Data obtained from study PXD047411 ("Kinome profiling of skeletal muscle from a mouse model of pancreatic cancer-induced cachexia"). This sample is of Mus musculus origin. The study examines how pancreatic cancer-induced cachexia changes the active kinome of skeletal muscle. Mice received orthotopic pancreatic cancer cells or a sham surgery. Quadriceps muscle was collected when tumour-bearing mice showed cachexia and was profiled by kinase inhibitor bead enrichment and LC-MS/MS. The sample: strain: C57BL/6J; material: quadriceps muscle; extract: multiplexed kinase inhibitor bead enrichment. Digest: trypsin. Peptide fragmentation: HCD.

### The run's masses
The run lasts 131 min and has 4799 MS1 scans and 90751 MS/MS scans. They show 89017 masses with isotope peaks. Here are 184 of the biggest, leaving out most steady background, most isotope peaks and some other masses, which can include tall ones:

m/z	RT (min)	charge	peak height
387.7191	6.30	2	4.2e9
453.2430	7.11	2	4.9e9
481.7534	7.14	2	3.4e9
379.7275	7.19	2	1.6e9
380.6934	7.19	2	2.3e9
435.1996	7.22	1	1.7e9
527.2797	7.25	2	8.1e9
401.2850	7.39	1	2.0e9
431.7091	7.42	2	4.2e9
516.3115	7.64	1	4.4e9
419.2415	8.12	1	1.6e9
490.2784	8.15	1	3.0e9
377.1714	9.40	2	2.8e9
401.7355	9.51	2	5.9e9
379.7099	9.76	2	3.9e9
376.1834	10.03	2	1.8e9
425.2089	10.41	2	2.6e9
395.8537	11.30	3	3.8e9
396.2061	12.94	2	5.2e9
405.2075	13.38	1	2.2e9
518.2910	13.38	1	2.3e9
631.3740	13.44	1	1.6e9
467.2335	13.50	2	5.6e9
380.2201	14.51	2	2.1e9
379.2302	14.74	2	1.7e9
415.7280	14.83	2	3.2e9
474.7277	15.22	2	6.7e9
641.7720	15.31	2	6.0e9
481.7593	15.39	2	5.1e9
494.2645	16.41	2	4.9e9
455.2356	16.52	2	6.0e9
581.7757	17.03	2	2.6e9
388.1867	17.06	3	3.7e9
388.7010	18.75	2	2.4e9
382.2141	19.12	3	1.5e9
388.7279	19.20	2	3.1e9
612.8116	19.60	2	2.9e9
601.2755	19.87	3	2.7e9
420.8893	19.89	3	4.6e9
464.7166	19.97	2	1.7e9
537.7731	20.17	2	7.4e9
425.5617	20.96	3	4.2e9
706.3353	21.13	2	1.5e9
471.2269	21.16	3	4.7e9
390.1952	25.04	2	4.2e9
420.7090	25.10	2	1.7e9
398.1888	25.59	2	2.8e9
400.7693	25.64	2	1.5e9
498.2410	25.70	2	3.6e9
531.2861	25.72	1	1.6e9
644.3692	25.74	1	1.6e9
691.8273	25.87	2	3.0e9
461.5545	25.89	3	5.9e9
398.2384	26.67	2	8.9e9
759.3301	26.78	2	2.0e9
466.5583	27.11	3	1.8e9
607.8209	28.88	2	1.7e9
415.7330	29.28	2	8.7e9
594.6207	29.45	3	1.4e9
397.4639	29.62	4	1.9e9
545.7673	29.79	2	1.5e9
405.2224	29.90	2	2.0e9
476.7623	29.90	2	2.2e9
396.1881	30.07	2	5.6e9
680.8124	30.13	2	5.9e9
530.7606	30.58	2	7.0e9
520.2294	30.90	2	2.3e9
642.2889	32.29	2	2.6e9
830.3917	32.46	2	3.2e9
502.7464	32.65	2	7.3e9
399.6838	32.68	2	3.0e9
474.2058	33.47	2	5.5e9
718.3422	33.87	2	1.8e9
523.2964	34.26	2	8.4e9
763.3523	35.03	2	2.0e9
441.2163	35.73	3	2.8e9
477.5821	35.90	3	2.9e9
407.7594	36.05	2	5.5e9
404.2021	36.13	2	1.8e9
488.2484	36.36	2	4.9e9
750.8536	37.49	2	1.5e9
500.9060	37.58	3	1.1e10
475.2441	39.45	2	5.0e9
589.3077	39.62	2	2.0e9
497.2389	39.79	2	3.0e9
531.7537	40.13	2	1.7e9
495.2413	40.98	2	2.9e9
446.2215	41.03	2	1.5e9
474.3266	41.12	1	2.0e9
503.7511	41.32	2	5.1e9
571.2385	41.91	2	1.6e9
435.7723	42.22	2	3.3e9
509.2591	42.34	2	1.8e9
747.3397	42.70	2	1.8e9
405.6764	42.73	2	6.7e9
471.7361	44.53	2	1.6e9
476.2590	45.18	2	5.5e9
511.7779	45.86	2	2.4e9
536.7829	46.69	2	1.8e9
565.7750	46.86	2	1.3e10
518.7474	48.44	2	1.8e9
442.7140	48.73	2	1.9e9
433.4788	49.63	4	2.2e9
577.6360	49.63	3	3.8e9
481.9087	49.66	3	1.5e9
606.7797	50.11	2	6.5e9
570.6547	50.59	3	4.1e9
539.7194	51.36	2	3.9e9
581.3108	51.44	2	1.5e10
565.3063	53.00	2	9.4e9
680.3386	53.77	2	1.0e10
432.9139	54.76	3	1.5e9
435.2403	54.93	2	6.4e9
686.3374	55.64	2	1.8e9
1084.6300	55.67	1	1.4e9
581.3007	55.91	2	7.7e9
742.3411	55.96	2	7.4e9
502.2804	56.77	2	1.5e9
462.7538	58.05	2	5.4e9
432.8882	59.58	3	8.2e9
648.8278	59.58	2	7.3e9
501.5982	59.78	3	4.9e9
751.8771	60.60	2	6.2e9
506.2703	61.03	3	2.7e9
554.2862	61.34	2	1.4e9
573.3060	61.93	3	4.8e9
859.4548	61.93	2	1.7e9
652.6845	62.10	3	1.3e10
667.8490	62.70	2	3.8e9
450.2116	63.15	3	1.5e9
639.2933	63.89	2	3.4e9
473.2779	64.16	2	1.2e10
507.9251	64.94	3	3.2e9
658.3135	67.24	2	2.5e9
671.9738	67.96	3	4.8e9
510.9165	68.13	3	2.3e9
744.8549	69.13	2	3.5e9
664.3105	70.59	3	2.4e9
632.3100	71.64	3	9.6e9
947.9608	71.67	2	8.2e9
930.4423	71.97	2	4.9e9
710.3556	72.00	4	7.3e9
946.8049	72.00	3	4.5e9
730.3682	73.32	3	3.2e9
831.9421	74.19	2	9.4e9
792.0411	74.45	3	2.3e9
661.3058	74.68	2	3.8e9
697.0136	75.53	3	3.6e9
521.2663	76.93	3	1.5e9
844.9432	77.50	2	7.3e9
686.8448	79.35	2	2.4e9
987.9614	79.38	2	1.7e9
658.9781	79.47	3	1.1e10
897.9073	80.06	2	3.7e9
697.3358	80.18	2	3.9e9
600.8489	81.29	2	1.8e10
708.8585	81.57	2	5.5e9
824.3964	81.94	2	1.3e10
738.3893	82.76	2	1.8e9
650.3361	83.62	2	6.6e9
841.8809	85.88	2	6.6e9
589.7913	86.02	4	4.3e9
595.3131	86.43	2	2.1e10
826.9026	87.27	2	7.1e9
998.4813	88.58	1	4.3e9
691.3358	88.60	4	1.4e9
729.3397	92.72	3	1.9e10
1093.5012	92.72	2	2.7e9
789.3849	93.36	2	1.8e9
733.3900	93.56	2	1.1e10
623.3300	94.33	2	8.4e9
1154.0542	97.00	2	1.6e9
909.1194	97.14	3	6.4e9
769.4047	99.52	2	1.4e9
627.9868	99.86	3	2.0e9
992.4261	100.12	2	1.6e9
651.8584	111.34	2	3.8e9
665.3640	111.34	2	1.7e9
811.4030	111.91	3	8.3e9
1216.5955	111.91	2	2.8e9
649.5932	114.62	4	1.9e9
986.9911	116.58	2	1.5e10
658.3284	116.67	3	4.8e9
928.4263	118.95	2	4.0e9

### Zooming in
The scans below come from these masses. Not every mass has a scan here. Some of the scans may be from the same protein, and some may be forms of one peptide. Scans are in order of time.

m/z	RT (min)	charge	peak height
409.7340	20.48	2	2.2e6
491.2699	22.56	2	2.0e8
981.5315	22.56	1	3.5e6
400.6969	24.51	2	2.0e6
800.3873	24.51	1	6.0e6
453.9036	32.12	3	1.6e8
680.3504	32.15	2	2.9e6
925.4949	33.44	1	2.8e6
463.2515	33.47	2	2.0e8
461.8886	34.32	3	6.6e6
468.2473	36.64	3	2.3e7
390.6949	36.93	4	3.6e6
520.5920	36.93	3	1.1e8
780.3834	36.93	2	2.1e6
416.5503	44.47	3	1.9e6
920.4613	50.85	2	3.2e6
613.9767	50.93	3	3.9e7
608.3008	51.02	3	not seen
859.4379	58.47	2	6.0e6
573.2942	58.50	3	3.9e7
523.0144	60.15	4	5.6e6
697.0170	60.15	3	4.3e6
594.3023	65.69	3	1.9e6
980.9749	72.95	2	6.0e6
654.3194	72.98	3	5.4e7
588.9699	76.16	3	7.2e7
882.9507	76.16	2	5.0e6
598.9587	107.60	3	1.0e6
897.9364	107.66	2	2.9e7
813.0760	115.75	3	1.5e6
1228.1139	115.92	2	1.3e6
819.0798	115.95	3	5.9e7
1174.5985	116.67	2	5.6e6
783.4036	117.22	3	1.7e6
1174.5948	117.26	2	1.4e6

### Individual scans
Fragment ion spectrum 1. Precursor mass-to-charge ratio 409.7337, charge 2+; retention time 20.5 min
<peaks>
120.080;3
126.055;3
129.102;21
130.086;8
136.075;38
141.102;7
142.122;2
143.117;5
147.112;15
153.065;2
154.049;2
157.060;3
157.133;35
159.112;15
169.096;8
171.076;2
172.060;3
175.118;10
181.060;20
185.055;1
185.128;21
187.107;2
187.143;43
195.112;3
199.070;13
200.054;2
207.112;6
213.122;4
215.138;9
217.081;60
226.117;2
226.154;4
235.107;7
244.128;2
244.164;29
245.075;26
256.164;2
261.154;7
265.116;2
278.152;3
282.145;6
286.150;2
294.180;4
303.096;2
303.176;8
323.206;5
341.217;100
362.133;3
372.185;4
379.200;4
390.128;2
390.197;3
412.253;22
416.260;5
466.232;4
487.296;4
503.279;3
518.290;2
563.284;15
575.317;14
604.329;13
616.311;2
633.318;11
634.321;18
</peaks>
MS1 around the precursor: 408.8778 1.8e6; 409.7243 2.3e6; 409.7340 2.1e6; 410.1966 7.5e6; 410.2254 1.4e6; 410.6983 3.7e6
Assignment: TITLENK
Confidence: 0.85
Labelled peaks: 187.143 = a2, 129.102 = y1-H2O, 147.112 = y1, 604.329 = y5, 215.138 = b2, 130.086 = y1-NH3, 261.154 = y2, 372.185 = y3-H2O, 390.197 = y3, 503.279 = y4, 244.128 = y2-NH3

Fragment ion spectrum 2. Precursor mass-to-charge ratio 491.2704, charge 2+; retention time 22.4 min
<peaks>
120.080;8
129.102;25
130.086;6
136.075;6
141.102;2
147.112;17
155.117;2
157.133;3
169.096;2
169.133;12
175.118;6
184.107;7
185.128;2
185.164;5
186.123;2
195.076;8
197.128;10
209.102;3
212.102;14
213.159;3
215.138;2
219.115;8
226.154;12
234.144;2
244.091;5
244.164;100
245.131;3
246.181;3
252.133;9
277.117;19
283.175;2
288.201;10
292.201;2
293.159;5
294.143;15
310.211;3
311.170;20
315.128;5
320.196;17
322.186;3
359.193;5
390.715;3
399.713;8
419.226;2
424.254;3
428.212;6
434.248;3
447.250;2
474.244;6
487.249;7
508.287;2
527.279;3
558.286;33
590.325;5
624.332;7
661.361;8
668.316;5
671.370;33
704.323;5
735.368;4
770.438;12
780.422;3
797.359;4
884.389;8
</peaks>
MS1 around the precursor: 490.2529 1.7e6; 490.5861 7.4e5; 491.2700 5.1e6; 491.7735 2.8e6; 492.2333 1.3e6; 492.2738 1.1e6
Assignment: NPVIAQDPK
Confidence: 0.99
Labelled peaks: 244.164 = y2, 671.370 = y6, 558.286 = y5, 129.102 = y1-H2O, 311.170 = b3, 147.112 = y1, 294.143 = b3-NH3, 212.102 = b2, 770.438 = y7, 169.133 = int. PV-CO, 226.154 = y2-H2O, 197.128 = int. PV, 195.076 = b2-NH3, 184.107 = a2, 487.249 = y4, 624.332 = int. PVIAQD, 428.212 = int. IAQD, 130.086 = y1-NH3, 185.164 = int. VI-CO, 244.091 = int. QD, 293.159 = b3-H2O, 359.193 = y3, 315.128 = int. AQD, 434.248 = y8++, 424.254 = b4, 310.211 = int. PVI, 157.133 = int. IA-CO, 213.159 = int. VI, 185.128 = int. IA, 283.175 = a3
Further peaks fit a co-eluting peptide: VSEC[Carbamidomethyl]YVAR/2 at m/z 492.23, with 175.118 = y1, 508.287 = y4, 668.316 = y5, 797.359 = y6, 884.389 = y7

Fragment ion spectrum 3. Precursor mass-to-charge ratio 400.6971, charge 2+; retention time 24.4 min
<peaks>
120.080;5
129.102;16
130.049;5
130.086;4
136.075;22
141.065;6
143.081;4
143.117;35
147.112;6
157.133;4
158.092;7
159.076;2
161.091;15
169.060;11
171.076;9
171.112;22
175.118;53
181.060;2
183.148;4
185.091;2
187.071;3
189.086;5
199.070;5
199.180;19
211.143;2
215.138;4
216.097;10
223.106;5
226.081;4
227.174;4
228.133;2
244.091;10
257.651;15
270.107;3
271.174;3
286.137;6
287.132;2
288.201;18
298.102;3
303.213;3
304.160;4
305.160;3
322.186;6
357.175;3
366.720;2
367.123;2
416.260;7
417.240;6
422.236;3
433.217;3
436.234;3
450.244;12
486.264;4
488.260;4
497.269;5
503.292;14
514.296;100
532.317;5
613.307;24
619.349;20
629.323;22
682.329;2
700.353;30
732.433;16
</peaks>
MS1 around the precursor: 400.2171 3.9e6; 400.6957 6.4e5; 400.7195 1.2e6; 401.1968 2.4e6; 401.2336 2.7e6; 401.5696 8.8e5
Assignment: [Gln->pyro-Glu]-QGESQLR
Confidence: 0.99
Labelled peaks: 175.118 = y1, 288.201 = y2, 503.292 = y4, 169.060 = b2, 416.260 = y3, 158.092 = y1-NH3, 141.065 = a2, 486.264 = y4-NH3, 298.102 = b3, 270.107 = a3, 271.174 = y2-NH3, 367.123 = b4-H2O

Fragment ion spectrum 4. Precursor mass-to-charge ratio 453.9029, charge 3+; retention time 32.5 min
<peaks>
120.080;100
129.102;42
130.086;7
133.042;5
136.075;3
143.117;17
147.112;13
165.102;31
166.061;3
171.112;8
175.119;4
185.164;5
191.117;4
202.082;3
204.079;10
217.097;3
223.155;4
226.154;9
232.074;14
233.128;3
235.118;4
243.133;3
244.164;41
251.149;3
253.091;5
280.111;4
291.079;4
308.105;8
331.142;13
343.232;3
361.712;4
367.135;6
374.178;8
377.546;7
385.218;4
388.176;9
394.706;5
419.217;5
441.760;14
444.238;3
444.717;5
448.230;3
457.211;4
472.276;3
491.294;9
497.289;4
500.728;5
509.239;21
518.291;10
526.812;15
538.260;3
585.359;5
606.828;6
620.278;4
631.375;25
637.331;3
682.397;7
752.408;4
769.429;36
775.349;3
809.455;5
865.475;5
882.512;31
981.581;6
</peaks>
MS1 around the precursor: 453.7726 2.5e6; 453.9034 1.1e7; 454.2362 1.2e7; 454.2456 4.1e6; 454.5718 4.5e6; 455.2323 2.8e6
Assignment: NDHISAHLEVPK
Confidence: 0.99
Labelled peaks: 129.102 = y1-H2O, 244.164 = y2, 509.239 = b9++, 147.112 = y1, 226.154 = y2-H2O, 388.176 = b7++, 130.086 = y1-NH3, 377.546 = y10+++, 367.135 = b3, 585.359 = y5, 444.717 = b8++, 500.728 = b9-NH3++, 361.712 = y6++, 497.289 = y9++, 620.278 = b6-H2O, 448.230 = precursor-NH3+++, 202.082 = a2, 775.349 = b7, 343.232 = y3, 472.276 = y4
Further peaks fit a co-eluting peptide: FC[Carbamidomethyl]AVISGRPQPK/3 at m/z 453.91, with 308.105 = b2, 682.397 = y6, 769.429 = y7, 882.512 = y8, 981.581 = y9

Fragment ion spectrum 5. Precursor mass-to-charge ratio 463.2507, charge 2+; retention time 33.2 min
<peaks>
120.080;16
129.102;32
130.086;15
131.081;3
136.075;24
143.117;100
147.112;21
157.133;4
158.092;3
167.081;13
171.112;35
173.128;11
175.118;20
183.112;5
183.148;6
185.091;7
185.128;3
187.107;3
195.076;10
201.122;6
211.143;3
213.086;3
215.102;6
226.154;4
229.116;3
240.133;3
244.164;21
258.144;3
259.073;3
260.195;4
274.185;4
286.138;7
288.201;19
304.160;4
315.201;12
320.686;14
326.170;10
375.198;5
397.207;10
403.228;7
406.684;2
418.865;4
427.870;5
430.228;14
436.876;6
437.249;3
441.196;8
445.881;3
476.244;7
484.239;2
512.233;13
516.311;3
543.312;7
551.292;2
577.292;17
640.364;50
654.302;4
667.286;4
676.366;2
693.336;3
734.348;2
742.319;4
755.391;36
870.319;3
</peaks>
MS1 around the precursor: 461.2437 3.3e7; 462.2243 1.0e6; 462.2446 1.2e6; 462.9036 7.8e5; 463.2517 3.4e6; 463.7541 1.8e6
Assignment: AVDPIDAPK
Confidence: 0.99
Labelled peaks: 143.117 = a2, 640.364 = y6, 755.391 = y7, 171.112 = b2, 129.102 = y1-H2O, 147.112 = y1, 244.164 = y2, 130.086 = y1-NH3, 320.686 = y6++, 430.228 = y4, 315.201 = y3, 326.170 = int. DPI, 397.207 = int. PIDA, 441.196 = int. DPID, 286.138 = b3, 543.312 = y5, 185.091 = int. DP-CO, 201.122 = int. ID-CO, 215.102 = int. VD, 183.148 = int. PI-CO, 226.154 = y2-H2O, 258.144 = a3, 213.086 = int. DP, 187.107 = int. VD-CO, 211.143 = int. PI, 229.116 = int. ID

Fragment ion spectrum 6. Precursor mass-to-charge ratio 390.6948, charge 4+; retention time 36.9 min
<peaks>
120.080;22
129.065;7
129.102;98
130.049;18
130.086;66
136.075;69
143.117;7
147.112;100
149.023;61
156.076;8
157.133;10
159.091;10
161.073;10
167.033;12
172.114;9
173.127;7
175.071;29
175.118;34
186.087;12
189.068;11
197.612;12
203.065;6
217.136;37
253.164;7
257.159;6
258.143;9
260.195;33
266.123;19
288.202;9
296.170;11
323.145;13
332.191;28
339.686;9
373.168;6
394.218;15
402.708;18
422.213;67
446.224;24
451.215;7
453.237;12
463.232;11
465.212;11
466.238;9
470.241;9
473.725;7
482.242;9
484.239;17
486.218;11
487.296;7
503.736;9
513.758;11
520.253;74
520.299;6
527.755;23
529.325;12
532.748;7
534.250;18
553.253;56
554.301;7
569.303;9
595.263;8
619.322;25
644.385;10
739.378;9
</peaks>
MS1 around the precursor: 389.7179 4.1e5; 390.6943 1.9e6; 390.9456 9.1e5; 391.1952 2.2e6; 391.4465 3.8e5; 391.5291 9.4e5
Assignment: DSLRPDHGQYMIK
Confidence: 0.99
Labelled peaks: 147.112 = y1, 129.102 = y1-H2O, 136.075 = Y immonium, 130.086 = y1-NH3, 260.195 = y2, 175.071 = a2, 323.145 = int. HGQ, 453.237 = y11+++, 739.378 = y6, 503.736 = b9++, 482.242 = y12+++, 569.303 = b5, 554.301 = y4, 203.065 = b2

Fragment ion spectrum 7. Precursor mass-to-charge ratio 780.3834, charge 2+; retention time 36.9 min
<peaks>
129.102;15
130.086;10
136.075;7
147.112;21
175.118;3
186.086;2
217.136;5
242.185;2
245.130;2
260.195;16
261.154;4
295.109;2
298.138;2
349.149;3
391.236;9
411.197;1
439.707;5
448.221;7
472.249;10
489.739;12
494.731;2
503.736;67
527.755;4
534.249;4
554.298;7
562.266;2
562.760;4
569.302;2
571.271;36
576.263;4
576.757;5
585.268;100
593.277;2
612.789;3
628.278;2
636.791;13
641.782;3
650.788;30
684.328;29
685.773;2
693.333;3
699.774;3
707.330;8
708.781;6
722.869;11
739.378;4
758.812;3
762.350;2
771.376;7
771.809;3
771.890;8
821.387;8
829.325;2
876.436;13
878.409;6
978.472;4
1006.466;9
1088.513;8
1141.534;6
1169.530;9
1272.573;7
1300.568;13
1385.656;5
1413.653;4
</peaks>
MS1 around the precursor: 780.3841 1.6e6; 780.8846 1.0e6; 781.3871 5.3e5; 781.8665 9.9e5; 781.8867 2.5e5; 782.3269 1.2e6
The same neutral mass as scan 6, at another charge and at about the same time. Shared peaks include that scan's b5, b9++, y1, y2, y4 and y6.
Assignment: DSLRPDHGQYMIK
Confidence: 0.99
Labelled peaks: 585.268 = b10++, 503.736 = b9++, 650.788 = b11++, 684.328 = b6, 147.112 = y1, 260.195 = y2, 129.102 = y1-H2O, 1300.568 = b11, 876.436 = y7, 722.869 = y12++, 130.086 = y1-NH3, 472.249 = b4, 391.236 = y3, 1006.466 = b9, 1169.530 = b10, 821.387 = b7, 707.330 = b12++, 1088.513 = y9, 1272.573 = a11, 771.376 = precursor-H2O++, 136.075 = Y immonium, 554.298 = y4, 878.409 = b8, 1141.534 = a10, 576.757 = b10-NH3++, 1385.656 = a12, 439.707 = b8++, 217.136 = int. MI-CO, 576.263 = b10-H2O++, 1413.653 = b12, 739.378 = y6, 978.472 = a9, 349.149 = int. GQY, 641.782 = b11-H2O++, 494.731 = b9-H2O++, 569.302 = b5, 295.109 = int. YM, 242.185 = y2-H2O, 186.086 = int. GQ, 298.138 = b3-H2O, 245.130 = int. MI, 411.197 = b7++

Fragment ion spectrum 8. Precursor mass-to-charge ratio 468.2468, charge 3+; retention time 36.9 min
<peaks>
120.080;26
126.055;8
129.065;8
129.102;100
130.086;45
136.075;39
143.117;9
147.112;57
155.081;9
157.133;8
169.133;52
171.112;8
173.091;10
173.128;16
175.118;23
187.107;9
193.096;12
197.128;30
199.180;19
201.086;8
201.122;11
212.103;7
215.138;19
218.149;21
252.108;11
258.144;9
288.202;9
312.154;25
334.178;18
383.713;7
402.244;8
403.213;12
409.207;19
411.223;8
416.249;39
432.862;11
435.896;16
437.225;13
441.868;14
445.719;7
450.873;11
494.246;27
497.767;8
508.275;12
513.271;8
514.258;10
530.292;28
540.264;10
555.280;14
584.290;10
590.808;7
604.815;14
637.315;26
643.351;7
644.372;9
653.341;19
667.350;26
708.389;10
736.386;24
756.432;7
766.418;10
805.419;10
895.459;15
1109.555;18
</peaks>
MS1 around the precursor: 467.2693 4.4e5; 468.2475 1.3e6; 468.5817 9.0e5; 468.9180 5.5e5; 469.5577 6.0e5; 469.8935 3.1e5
Assignment: PPVDVEVHNPTAK
Confidence: 0.99
Labelled peaks: 129.102 = y1-H2O, 147.112 = y1, 169.133 = int. PV-CO, 130.086 = y1-NH3, 416.249 = y4, 197.128 = int. PV, 530.292 = y5, 494.246 = b9++, 637.315 = b6, 667.350 = y6, 312.154 = int. PVD, 736.386 = b7, 218.149 = y2, 653.341 = y12++, 409.207 = b4, 1109.555 = y10, 334.178 = y6++, 435.896 = y12+++, 895.459 = y8, 604.815 = y11++, 555.280 = y10++, 437.225 = b8++, 508.275 = b5, 252.108 = int. HN, 201.122 = y2-NH3, 173.091 = int. TA, 766.418 = y7, 540.264 = int. PVDVE, 708.389 = a7, 584.290 = b11-H2O++, 155.081 = int. TA-H2O, 411.223 = int. PVDV, 497.767 = y9++, 383.713 = y7++, 212.103 = int. NP

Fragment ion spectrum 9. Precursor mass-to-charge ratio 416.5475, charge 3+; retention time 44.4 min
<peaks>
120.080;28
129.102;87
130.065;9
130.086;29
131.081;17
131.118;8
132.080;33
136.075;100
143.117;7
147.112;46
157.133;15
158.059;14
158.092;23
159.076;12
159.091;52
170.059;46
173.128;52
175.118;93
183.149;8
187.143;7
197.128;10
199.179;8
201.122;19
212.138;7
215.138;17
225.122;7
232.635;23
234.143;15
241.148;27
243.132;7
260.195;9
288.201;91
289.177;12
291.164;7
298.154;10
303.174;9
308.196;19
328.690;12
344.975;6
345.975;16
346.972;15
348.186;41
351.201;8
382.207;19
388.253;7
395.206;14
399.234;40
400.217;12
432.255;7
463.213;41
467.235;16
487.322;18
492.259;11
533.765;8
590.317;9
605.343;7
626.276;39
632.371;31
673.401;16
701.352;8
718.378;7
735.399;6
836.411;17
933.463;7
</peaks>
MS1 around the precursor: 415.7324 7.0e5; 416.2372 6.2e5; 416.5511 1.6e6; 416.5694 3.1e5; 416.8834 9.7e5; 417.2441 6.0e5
Assignment: WKPPLYDGGSK
Confidence: 0.90
Labelled peaks: 136.075 = Y immonium, 129.102 = y1-H2O, 159.091 = W immonium, 147.112 = y1, 463.213 = y5, 348.186 = y4, 626.276 = y6, 130.086 = y1-NH3, 158.092 = b2++, 308.196 = int. PPL, 836.411 = y8, 467.235 = y9++, 234.143 = y2, 395.206 = b3-NH3, 492.259 = b4-NH3, 298.154 = b2-NH3, 303.174 = b5-NH3++, 605.343 = b5-NH3, 291.164 = y3, 933.463 = y9

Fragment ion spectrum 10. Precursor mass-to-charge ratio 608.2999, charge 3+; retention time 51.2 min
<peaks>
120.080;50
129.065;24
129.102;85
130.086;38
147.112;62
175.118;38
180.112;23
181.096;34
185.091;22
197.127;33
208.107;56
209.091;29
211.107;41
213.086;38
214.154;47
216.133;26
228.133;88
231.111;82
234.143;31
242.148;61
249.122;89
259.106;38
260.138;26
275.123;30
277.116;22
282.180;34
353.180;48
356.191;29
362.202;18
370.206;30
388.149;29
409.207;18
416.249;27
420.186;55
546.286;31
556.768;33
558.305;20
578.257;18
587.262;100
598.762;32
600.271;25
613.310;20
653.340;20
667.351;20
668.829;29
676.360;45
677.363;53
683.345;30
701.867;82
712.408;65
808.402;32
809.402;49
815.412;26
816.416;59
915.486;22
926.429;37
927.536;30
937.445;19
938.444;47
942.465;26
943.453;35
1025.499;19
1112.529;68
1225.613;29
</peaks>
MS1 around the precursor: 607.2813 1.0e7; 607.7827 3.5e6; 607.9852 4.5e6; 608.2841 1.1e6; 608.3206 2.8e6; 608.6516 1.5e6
Compared with scan 8, the neutral mass is about 420.16 Da heavier. Recurring here: scan 8's y1, y4, y6 and y12++.
Assignment: [Gln->pyro-Glu]-QPPDPPVDVEVHNPTAK
Confidence: 0.90
Labelled peaks: 129.102 = y1-H2O, 701.867 = y13++, 147.112 = y1, 130.086 = y1-NH3, 181.096 = a2, 209.091 = b2, 416.249 = y4, 653.340 = y12++, 667.351 = y6
Further peaks fit a co-eluting peptide: VQQLQISVDQHGDNLK/3 at m/z 607.98, with 228.133 = b2, 356.191 = b3, 546.286 = y5, 683.345 = y6, 926.429 = y8, 1025.499 = y9, 1112.529 = y10, 1225.613 = y11

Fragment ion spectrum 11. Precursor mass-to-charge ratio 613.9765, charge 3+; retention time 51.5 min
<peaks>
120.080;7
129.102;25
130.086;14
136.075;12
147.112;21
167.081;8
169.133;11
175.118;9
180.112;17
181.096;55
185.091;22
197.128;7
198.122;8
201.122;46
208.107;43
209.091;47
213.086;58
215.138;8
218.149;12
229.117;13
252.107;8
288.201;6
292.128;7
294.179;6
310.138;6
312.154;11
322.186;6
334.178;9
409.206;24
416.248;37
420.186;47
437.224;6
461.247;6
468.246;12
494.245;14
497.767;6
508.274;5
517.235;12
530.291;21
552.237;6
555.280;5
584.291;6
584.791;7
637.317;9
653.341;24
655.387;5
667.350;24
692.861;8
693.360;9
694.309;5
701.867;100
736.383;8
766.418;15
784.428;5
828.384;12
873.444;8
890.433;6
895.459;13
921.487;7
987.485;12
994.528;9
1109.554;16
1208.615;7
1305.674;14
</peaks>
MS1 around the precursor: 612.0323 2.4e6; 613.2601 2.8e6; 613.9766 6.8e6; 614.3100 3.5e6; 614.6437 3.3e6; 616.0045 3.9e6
Against scan 10, this peptide measures about 17.03 Da heavier. Recurring here: scan 10's y1, y4, y6, y12++ and y13++.
Assignment: QPPDPPVDVEVHNPTAK
Confidence: 0.99
Labelled peaks: 701.867 = y13++, 213.086 = int. PD, 420.186 = b4-H2O, 209.091 = b2-NH3, 201.122 = y2-NH3, 208.107 = b2-H2O, 416.248 = y4, 129.102 = y1-H2O, 667.350 = y6, 409.206 = int. DPPV, 653.341 = y12++, 185.091 = int. PD-CO, 147.112 = y1, 530.291 = y5, 1109.554 = y10, 766.418 = y7, 1305.674 = y12, 130.086 = y1-NH3, 895.459 = y8, 229.117 = int. VE, 517.235 = b5-H2O, 828.384 = b8-H2O, 218.149 = y2, 169.133 = int. PV-CO, 312.154 = int. PVD, 637.317 = int. PPVDVE, 334.178 = y6++, 994.528 = y9, 693.360 = y13-NH3++, 252.107 = int. HN, 692.861 = y13-H2O++, 198.122 = a2, 1208.615 = y11, 197.128 = int. PV, 310.138 = int. PPD, 294.179 = int. PPV, 497.767 = y9++, 555.280 = y10++, 508.274 = int. PPVDV

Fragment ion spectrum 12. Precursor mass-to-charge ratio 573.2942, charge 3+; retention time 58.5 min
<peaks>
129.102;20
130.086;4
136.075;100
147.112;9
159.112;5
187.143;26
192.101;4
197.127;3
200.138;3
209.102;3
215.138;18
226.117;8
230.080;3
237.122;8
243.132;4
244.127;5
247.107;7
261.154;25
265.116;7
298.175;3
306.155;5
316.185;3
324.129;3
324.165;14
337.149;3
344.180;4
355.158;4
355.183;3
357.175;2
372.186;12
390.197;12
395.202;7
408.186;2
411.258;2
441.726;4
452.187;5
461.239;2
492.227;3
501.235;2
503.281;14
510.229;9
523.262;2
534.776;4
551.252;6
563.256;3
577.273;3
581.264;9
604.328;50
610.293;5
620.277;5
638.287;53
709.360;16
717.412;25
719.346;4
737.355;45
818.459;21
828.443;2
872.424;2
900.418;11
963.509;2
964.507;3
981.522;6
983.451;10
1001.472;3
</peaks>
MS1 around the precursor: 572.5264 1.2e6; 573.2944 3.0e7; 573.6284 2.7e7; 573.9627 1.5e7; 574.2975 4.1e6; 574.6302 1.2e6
Compared with scan 1, the neutral mass is about 899.41 Da heavier. The peaks in common include that scan's y1, y2, y3, y4 and y5.
Assignment: SVHADAGVYTITLENK
Confidence: 0.99
Labelled peaks: 136.075 = Y immonium, 638.287 = b7, 604.328 = y5, 737.355 = b8, 187.143 = int. TI-CO, 261.154 = y2, 717.412 = y6, 818.459 = y7, 129.102 = y1-H2O, 215.138 = int. TI, 709.360 = a8, 324.165 = b3, 503.281 = y4, 372.186 = y3-H2O, 390.197 = y3, 900.418 = b9, 983.451 = b10-H2O, 581.264 = b6, 510.229 = b5, 147.112 = y1, 237.122 = int. YT-CO, 247.107 = int. YT-H2O, 395.202 = b4, 265.116 = int. YT, 981.522 = y8, 159.112 = a2, 610.293 = a7, 620.277 = b7-H2O, 244.127 = y2-NH3, 306.155 = b3-H2O, 719.346 = b8-H2O, 344.180 = int. TLE, 130.086 = y1-NH3, 243.132 = int. LE, 209.102 = int. HA, 298.175 = int. TIT-H2O, 324.129 = int. HAD, 1001.472 = b10, 197.127 = int. TI-H2O, 316.185 = int. TIT, 563.256 = b6-H2O, 964.507 = y8-H2O iso1, 963.509 = y8-H2O, 872.424 = a9, 501.235 = b10++, 357.175 = int. LEN

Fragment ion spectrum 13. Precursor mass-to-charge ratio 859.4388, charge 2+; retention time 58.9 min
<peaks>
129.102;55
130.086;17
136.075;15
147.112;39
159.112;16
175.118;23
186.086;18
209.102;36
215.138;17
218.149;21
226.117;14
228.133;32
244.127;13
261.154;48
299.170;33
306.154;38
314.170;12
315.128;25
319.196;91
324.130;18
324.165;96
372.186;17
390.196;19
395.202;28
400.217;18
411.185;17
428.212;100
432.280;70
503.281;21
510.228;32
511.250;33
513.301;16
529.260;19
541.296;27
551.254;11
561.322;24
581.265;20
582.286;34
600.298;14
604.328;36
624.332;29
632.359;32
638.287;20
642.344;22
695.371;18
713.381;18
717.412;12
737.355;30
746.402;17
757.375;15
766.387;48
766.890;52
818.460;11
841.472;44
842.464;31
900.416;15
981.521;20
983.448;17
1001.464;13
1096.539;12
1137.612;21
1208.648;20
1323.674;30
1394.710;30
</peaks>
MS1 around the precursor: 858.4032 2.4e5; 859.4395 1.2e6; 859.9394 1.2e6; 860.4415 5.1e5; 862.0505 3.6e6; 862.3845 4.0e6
Same neutral mass as scan 12, in a different charge state and at about the same time. Shared peaks include scan 12's y1, y2, y3, y4, y5, y6, y7 and y8.
Assignment: SVHADAGVYTITLENK
Confidence: 0.99
Labelled peaks: 324.165 = b3, 129.102 = y1-H2O, 766.890 = y14++ iso1, 261.154 = y2, 766.387 = y14++, 147.112 = y1, 306.154 = b3-H2O, 604.328 = y5, 209.102 = int. HA, 228.133 = int. AGV, 510.228 = b5, 1323.674 = y12, 1394.710 = y13, 737.355 = b8, 395.202 = b4, 315.128 = int. ADAG, 1137.612 = y10, 503.281 = y4, 638.287 = b7, 581.265 = b6, 1208.648 = y11, 981.521 = y8, 390.196 = y3, 324.130 = int. HAD, 372.186 = y3-H2O, 130.086 = y1-NH3, 983.448 = b10-H2O, 215.138 = int. TI, 159.112 = a2, 900.416 = b9, 136.075 = Y immonium, 244.127 = y2-NH3, 1001.464 = b10, 717.412 = y6, 1096.539 = b11-H2O, 818.460 = y7

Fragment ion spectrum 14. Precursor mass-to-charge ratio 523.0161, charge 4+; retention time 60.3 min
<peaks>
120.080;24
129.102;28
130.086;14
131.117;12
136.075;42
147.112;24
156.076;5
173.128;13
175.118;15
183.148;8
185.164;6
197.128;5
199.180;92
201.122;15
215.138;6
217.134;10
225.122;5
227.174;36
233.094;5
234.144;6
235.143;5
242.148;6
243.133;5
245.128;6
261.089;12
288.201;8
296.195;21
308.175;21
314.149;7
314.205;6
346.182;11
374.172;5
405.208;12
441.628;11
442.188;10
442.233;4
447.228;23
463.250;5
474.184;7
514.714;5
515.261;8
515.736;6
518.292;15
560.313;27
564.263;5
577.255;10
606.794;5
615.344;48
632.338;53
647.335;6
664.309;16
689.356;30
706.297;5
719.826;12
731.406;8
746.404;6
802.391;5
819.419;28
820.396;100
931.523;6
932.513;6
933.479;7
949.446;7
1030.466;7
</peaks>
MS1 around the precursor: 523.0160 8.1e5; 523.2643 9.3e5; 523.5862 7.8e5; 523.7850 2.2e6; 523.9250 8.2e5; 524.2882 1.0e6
Assignment: KKGEAEEEEPFSLPLTER
Confidence: 0.90
Labelled peaks: 615.344 = y5, 129.102 = b2++, 120.080 = F immonium, 308.175 = y5++, 175.118 = y1, 518.292 = y4, 405.208 = y3, 949.446 = b17-NH3++, 1030.466 = b9, 515.736 = b9++, 564.263 = b10++

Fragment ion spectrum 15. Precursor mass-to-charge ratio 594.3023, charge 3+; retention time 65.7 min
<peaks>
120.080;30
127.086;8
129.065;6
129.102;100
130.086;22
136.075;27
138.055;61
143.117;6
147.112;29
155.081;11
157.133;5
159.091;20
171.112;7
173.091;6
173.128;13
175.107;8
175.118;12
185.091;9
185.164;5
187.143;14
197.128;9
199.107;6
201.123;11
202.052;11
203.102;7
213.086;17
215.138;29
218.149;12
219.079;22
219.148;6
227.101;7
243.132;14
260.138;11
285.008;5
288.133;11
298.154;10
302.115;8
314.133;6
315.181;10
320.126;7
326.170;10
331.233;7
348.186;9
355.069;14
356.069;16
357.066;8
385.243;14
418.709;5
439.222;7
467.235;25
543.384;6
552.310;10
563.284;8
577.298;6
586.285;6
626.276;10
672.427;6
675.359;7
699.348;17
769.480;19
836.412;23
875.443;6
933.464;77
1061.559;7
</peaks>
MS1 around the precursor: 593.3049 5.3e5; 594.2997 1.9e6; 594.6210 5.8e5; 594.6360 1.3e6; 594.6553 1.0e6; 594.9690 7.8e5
Compared with scan 9, the neutral mass is about 533.26 Da heavier. Recurring here: scan 9's y1, y4, y6, y8, y9 and y9++.
Assignment: AM[Oxidation]TITWKPPLYDGGSK
Confidence: 0.99
Labelled peaks: 129.102 = y1-H2O, 933.464 = y9, 147.112 = y1, 136.075 = Y immonium, 467.235 = y9++, 836.412 = y8, 130.086 = y1-NH3, 219.079 = b2, 159.091 = W immonium, 155.081 = b2-CH4SO, 626.276 = y6, 348.186 = y4, 302.115 = b3-H2O, 320.126 = b3, 1061.559 = y10, 586.285 = int. PPLYD, 418.709 = y8++
Further peaks fit a co-eluting peptide: TTVHIM[Oxidation]PDTPEVILAK/3 at m/z 594.32, with 203.102 = b2, 218.149 = y2, 331.233 = y3, 543.384 = y5, 552.310 = b5, 672.427 = y6, 699.348 = b6, 769.480 = y7

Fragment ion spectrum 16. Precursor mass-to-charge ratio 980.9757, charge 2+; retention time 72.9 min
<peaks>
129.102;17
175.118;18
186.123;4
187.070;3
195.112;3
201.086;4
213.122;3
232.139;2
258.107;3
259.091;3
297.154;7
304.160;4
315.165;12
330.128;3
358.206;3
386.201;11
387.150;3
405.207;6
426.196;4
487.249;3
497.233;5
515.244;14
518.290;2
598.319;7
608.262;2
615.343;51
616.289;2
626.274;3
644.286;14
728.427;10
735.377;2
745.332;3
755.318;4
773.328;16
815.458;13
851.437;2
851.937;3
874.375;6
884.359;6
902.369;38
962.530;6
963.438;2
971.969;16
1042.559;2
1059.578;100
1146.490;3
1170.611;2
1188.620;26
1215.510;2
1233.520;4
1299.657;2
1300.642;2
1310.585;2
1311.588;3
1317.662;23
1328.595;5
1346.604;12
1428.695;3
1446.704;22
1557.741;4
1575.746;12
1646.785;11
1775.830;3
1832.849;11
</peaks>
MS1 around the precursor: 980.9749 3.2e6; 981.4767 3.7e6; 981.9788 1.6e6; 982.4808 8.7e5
Compared with scan 14, the neutral mass is about 128.10 Da lighter. The peaks in common include scan 14's y1, y3, y4 and y5. Shifted by that mass: scan 14's b9 to 902.369 (b8 here).
Assignment: KGEAEEEEPFSLPLTER
Confidence: 0.99
Labelled peaks: 1059.578 = y9, 615.343 = y5, 902.369 = b8, 1188.620 = y10, 1317.662 = y11, 1446.704 = y12, 175.118 = y1, 971.969 = precursor-H2O++, 773.328 = b7, 515.244 = b5, 644.286 = b6, 815.458 = y7, 1346.604 = b12, 1575.746 = y13, 315.165 = b3, 386.201 = b4, 1646.785 = y14, 1832.849 = y16, 728.427 = y6, 598.319 = y5-NH3, 297.154 = b3-H2O, 962.530 = y8, 874.375 = a8, 405.207 = y3, 884.359 = b8-H2O, 1328.595 = b12-H2O, 497.233 = b5-H2O, 755.318 = b7-H2O, 186.123 = b2, 1233.520 = b11, 304.160 = y2, 201.086 = int. EA, 1557.741 = y13-H2O, 626.274 = b6-H2O, 1146.490 = b10, 487.249 = a5, 745.332 = a7, 259.091 = int. EE, 330.128 = int. EAE, 1428.695 = y12-H2O, 358.206 = a4, 387.150 = int. GEAE, 258.107 = int. GEA, 187.070 = int. GE, 1775.830 = y15, 1170.611 = y10-H2O, 518.290 = y4, 1042.559 = y9-NH3, 616.289 = a6, 1299.657 = y11-H2O, 1215.510 = b11-H2O, 608.262 = b11-H2O++, 1300.642 = y11-NH3

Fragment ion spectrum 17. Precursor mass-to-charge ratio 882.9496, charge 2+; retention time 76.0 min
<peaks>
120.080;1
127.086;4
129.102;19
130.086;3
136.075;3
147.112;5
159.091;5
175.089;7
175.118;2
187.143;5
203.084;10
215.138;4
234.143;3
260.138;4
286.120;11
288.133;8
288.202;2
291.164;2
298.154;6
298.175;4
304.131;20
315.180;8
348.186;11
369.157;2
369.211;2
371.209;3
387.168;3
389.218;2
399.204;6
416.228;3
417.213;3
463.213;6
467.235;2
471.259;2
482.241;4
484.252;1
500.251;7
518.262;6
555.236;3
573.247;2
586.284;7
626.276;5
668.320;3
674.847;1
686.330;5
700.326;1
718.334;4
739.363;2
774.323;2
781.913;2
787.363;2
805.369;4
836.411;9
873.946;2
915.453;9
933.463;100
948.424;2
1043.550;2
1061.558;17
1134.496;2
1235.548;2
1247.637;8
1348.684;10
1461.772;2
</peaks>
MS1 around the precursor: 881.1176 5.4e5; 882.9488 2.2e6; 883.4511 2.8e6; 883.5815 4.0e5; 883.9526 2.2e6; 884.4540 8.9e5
Against scan 15, this peptide measures about 16.00 Da lighter. Recurring here: scan 15's y1, y4, y6, y8, y9, y9++ and y10. Moved by the same mass: that scan's b2 to 203.084, b3 to 304.131.
Assignment: AMTITWKPPLYDGGSK
Confidence: 0.99
Labelled peaks: 933.463 = y9, 304.131 = b3, 129.102 = y1-H2O, 1061.558 = y10, 286.120 = b3-H2O, 348.186 = y4, 203.084 = b2, 1348.684 = y12, 836.411 = y8, 915.453 = y9-H2O, 1247.637 = y11, 288.133 = int. TW, 315.180 = int. WK, 586.284 = int. PPLYD, 175.089 = a2, 500.251 = b5-H2O, 518.262 = b5, 399.204 = b4-H2O, 463.213 = y5, 686.330 = b6-H2O, 159.091 = W immonium, 147.112 = y1, 626.276 = y6, 187.143 = int. TI-CO, 215.138 = int. TI, 260.138 = int. TW-CO, 234.143 = y2, 130.086 = y1-NH3, 417.213 = b4, 416.228 = int. TWK, 136.075 = Y immonium, 873.946 = precursor-H2O++, 1461.772 = y13, 291.164 = y3, 781.913 = y14++, 389.218 = a4, 1043.550 = y10-H2O, 467.235 = y9++, 739.363 = y7, 471.259 = int. PPLY, 674.847 = y12++

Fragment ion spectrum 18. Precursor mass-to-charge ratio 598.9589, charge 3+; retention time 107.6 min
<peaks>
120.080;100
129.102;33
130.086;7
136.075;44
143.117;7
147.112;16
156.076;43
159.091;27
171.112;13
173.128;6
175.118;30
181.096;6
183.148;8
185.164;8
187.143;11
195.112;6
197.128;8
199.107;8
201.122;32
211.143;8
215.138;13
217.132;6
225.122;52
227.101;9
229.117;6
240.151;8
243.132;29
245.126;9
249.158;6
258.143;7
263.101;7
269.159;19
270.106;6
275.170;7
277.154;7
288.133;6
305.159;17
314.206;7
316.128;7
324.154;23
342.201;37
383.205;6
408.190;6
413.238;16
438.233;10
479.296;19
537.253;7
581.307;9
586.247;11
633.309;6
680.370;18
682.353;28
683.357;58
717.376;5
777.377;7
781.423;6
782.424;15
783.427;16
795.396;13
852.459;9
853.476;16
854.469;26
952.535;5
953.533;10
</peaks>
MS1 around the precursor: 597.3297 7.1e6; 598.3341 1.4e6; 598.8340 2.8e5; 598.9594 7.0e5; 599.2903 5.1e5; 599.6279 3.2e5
Assignment: LTWEPPEFDGGSPILH
Confidence: 0.90
Labelled peaks: 120.080 = F immonium, 156.076 = y1, 159.091 = W immonium, 324.154 = int. EPP, 269.159 = y2, 479.296 = y4, 680.370 = y7, 795.396 = y8, 215.138 = b2, 187.143 = a2, 586.247 = int. PPEFD, 197.128 = b2-H2O, 240.151 = y4++, 633.309 = y12++, 383.205 = b3-H2O

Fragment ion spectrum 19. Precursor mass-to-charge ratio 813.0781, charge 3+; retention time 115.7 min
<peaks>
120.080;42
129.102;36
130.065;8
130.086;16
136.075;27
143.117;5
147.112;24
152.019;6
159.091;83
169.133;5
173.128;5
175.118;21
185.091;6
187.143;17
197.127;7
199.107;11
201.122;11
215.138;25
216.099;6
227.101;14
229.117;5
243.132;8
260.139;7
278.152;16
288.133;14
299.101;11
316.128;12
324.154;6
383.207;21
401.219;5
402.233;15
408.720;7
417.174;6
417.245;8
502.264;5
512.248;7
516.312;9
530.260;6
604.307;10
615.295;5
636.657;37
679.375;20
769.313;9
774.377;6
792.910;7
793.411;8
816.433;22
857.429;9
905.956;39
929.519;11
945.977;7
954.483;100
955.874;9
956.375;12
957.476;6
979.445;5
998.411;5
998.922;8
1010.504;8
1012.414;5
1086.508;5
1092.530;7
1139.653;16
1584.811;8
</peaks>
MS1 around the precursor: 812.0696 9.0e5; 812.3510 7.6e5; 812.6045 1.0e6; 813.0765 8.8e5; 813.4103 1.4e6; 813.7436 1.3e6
Assignment: LTWEPPEFD[Dehydrated]GGSPILHYVLER
Confidence: 0.60
Close rivals: LTWEPPEFDGGS[Dehydrated]PILHYVLER (0.25)
Labelled peaks for the first candidate: 954.483 = y17++, 159.091 = W immonium, 120.080 = F immonium, 905.956 = y16++, 136.075 = Y immonium, 215.138 = b2, 816.433 = y6, 175.118 = y1, 383.207 = b3-H2O, 679.375 = y5, 187.143 = a2, 1139.653 = y9, 288.133 = int. TW, 227.101 = int. EP, 316.128 = int. WE, 929.519 = y7, 199.107 = int. EP-CO, 857.429 = y15++, 516.312 = y4, 793.411 = y14++ iso1, 243.132 = int. LE, 417.245 = y3, 1584.811 = y14, 792.910 = y14++, 408.720 = y6++, 197.127 = b2-H2O, 260.139 = int. TW-CO, 945.977 = y17-NH3++, 512.248 = b4-H2O, 530.260 = b4, 417.174 = int. TWE, 185.091 = int. SP, 324.154 = int. EPP, 502.264 = a4, 401.219 = b3

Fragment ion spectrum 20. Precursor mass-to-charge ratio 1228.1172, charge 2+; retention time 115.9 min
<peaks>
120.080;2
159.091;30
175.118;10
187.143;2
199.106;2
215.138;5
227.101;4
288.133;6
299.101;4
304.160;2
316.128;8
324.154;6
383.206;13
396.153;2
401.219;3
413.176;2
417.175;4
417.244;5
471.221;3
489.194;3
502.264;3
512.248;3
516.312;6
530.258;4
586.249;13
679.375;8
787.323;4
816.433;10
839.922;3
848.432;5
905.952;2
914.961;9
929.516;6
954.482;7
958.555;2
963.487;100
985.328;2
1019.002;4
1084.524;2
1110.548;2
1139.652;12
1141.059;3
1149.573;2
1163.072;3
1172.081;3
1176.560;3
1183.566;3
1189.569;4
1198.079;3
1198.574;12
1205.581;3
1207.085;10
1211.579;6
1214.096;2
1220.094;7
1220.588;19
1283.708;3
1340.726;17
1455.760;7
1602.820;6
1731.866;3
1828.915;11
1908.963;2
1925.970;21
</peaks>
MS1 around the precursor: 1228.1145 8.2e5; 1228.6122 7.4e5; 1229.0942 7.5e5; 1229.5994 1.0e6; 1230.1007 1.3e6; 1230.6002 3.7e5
Against scan 18, this peptide measures about 660.36 Da heavier. The peaks in common include that scan's b2. Moved by the same mass: that scan's y1 to 816.433 (y6 here), y2 to 929.516 (y7 here), y4 to 1139.652 (y9 here), y7 to 1340.726 (y12 here), y8 to 1455.760 (y13 here).
Assignment: LTWEPPEFDGGSPILHYVLER
Confidence: 0.99
Labelled peaks: 963.487 = y17++, 159.091 = W immonium, 1925.970 = y17, 1340.726 = y12, 383.206 = b3-H2O, 586.249 = int. PPEFD, 1139.652 = y9, 1828.915 = y16, 175.118 = y1, 816.433 = y6, 914.961 = y16++, 316.128 = int. WE, 679.375 = y5, 1455.760 = y13, 954.482 = y17-H2O++, 288.133 = int. TW, 324.154 = int. EPP, 1602.820 = y14, 929.516 = y7, 516.312 = y4, 417.244 = y3, 215.138 = b2, 227.101 = int. EP, 530.258 = b4, 417.175 = int. TWE, 1019.002 = y18-H2O++, 512.248 = b4-H2O, 471.221 = int. PPEF, 1141.059 = b20++, 502.264 = a4, 401.219 = b3, 1731.866 = y15, 489.194 = int. PEFD, 1283.708 = y11, 187.143 = a2, 199.106 = int. EP-CO, 304.160 = y2, 120.080 = F immonium, 905.952 = y16-H2O++

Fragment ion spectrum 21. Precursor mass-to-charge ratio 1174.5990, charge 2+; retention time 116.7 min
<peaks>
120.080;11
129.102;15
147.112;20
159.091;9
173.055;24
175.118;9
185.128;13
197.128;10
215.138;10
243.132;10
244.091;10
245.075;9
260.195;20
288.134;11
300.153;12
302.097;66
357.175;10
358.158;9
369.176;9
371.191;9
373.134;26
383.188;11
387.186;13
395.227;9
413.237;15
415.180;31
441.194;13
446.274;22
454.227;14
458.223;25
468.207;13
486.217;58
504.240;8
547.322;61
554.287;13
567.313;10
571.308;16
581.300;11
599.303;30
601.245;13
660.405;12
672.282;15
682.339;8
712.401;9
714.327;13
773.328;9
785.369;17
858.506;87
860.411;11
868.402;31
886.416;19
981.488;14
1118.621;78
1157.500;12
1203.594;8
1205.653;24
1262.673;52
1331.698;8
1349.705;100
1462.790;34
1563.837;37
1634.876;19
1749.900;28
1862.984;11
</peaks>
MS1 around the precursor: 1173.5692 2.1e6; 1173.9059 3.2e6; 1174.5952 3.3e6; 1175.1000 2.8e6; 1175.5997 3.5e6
Assignment: GDEIALDATISGSPYPTITWIK
Confidence: 0.99
Labelled peaks: 1349.705 = y12, 858.506 = y7, 1118.621 = y9, 302.097 = b3, 547.322 = y4, 486.217 = b5, 1262.673 = y11, 1563.837 = y14, 1462.790 = y13, 868.402 = b9-H2O, 415.180 = b4, 599.303 = b6, 1749.900 = y16, 458.223 = a5, 1205.653 = y10, 173.055 = b2, 446.274 = y3, 260.195 = y2, 147.112 = y1, 1634.876 = y15, 886.416 = b9, 785.369 = b8, 571.308 = a6, 129.102 = y1-H2O, 413.237 = int. IALD, 981.488 = b10-H2O, 387.186 = a4, 468.207 = b5-H2O, 185.128 = int. IA, 714.327 = b7, 660.405 = y5, 300.153 = int. ALD, 288.134 = int. TW, 1862.984 = y17, 197.128 = int. TI-H2O, 243.132 = int. EI, 215.138 = int. TI, 712.401 = int. PTITWI, 371.191 = int. ALDA, 159.091 = W immonium, 245.075 = int. DE, 358.158 = int. DEI, 1331.698 = y12-H2O

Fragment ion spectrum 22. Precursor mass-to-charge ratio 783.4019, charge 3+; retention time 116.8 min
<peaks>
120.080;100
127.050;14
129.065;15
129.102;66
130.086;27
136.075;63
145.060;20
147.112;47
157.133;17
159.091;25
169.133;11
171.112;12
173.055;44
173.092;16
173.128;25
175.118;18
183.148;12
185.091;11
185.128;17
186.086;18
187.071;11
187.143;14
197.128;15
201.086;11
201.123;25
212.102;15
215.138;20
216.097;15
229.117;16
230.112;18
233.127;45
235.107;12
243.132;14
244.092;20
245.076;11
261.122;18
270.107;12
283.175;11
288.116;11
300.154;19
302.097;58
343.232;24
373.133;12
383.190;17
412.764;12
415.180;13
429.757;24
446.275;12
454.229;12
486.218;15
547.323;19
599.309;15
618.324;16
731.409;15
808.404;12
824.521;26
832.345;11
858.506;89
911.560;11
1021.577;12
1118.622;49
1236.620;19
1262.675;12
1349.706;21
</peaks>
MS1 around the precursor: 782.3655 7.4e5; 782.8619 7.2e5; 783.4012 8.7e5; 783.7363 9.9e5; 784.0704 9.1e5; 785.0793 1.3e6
Same neutral mass as scan 21, in a different charge state and at about the same time. Recurring here: that scan's b5, y1, y3, y4, y7, y9, y11 and y12.
Assignment: GDEIALDATISGSPYPTITWIK
Confidence: 0.99
Labelled peaks: 858.506 = y7, 129.102 = y1-H2O, 136.075 = Y immonium, 302.097 = b3, 1118.622 = y9, 147.112 = y1, 173.055 = b2, 130.086 = y1-NH3, 159.091 = W immonium, 429.757 = y7++, 1349.706 = y12, 145.060 = a2, 547.323 = y4, 300.154 = int. ALD, 486.218 = b5, 415.180 = b4, 270.107 = int. DAT-H2O, 1262.675 = y11, 1021.577 = y8, 446.275 = y3, 288.116 = int. DAT

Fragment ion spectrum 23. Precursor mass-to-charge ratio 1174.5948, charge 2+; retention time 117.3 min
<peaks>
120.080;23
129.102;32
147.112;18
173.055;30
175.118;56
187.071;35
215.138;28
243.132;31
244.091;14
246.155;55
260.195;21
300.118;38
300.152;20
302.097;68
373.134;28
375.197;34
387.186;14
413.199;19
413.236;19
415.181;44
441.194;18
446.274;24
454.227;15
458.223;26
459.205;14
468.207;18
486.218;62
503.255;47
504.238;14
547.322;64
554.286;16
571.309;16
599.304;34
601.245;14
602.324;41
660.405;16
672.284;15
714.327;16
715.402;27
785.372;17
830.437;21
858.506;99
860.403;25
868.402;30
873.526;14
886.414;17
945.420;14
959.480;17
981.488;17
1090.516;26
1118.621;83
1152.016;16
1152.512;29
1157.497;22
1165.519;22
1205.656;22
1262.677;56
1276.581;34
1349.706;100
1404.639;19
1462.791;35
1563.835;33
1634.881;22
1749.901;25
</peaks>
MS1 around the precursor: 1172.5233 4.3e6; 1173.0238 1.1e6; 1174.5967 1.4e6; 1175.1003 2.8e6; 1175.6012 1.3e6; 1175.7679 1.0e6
The same precursor as scan 21. The peaks in common include that scan's y9, y10, y11, y12, y13, y14, y15 and y16.
Assignment: GDEIALDATISGSPYPTITWIK
Confidence: 0.99
Labelled peaks: 1349.706 = y12, 858.506 = y7, 1118.621 = y9, 302.097 = b3, 547.322 = y4, 486.218 = b5, 1262.677 = y11, 415.181 = b4, 1462.791 = y13, 187.071 = int. DA, 599.304 = b6, 1563.835 = y14, 129.102 = y1-H2O, 243.132 = int. EI, 868.402 = b9-H2O, 173.055 = b2, 215.138 = int. TI, 458.223 = a5, 1749.901 = y16, 446.274 = y3, 1634.881 = y15, 1205.656 = y10, 260.195 = y2, 300.152 = int. ALD, 413.236 = int. IALD, 468.207 = b5-H2O, 147.112 = y1, 886.414 = b9, 785.372 = b8, 981.488 = b10-H2O, 571.309 = a6, 660.405 = y5, 714.327 = b7, 387.186 = a4

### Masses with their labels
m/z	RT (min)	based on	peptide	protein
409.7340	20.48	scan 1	TITLENK	Ttn
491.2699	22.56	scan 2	NPVIAQDPK	Ttn
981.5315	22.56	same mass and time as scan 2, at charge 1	NPVIAQDPK	Ttn
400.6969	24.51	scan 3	[Gln->pyro-Glu]-QGESQLR	Ttn
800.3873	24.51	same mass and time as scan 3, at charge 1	[Gln->pyro-Glu]-QGESQLR	Ttn
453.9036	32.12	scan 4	NDHISAHLEVPK	Ttn
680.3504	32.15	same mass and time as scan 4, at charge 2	NDHISAHLEVPK	Ttn
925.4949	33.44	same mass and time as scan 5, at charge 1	AVDPIDAPK	Ttn
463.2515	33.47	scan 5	AVDPIDAPK	Ttn
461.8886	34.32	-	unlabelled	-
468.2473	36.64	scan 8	PPVDVEVHNPTAK	Ttn
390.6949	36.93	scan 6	DSLRPDHGQYMIK	Ttn
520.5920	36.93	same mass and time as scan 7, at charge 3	DSLRPDHGQYMIK	Ttn
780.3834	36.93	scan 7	DSLRPDHGQYMIK	Ttn
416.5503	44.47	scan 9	WKPPLYDGGSK	Ttn
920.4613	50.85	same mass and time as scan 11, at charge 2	QPPDPPVDVEVHNPTAK	Ttn
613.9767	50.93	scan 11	QPPDPPVDVEVHNPTAK	Ttn
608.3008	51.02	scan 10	[Gln->pyro-Glu]-QPPDPPVDVEVHNPTAK	Ttn
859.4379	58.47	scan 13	SVHADAGVYTITLENK	Ttn
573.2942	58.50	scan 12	SVHADAGVYTITLENK	Ttn
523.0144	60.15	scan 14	KKGEAEEEEPFSLPLTER	Ttn
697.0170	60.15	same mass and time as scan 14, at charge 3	KKGEAEEEEPFSLPLTER	Ttn
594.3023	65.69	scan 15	AM[Oxidation]TITWKPPLYDGGSK	Ttn
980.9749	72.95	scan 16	KGEAEEEEPFSLPLTER	Ttn
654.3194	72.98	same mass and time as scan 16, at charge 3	KGEAEEEEPFSLPLTER	Ttn
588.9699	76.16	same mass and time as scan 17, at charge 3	AMTITWKPPLYDGGSK	Ttn
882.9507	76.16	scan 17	AMTITWKPPLYDGGSK	Ttn
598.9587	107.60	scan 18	LTWEPPEFDGGSPILH	Ttn
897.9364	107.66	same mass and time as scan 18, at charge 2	LTWEPPEFDGGSPILH	Ttn
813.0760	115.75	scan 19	LTWEPPEFD[Dehydrated]GGSPILHYVLER (site uncertain)	Ttn
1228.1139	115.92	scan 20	LTWEPPEFDGGSPILHYVLER	Ttn
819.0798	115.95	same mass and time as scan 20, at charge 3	LTWEPPEFDGGSPILHYVLER	Ttn
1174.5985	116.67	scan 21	GDEIALDATISGSPYPTITWIK	Ttn
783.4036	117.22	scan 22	GDEIALDATISGSPYPTITWIK	Ttn
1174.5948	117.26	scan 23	GDEIALDATISGSPYPTITWIK	Ttn

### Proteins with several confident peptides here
- Scans 1, 2, 3, 4, 5, 6, 7, 8, 9, 10, 11, 12, 13, 14, 15, 16, 17, 18, 19, 20, 21, 22 and 23: 16 peptides of Titin (Ttn, A2ASS6). These scans cover residues 16226-16253, 16287-16307, 16358-16399, 16463-16471, 16483-16504, 16525-16542, 16550-16556 and 16559-16571 of its 35213 residues.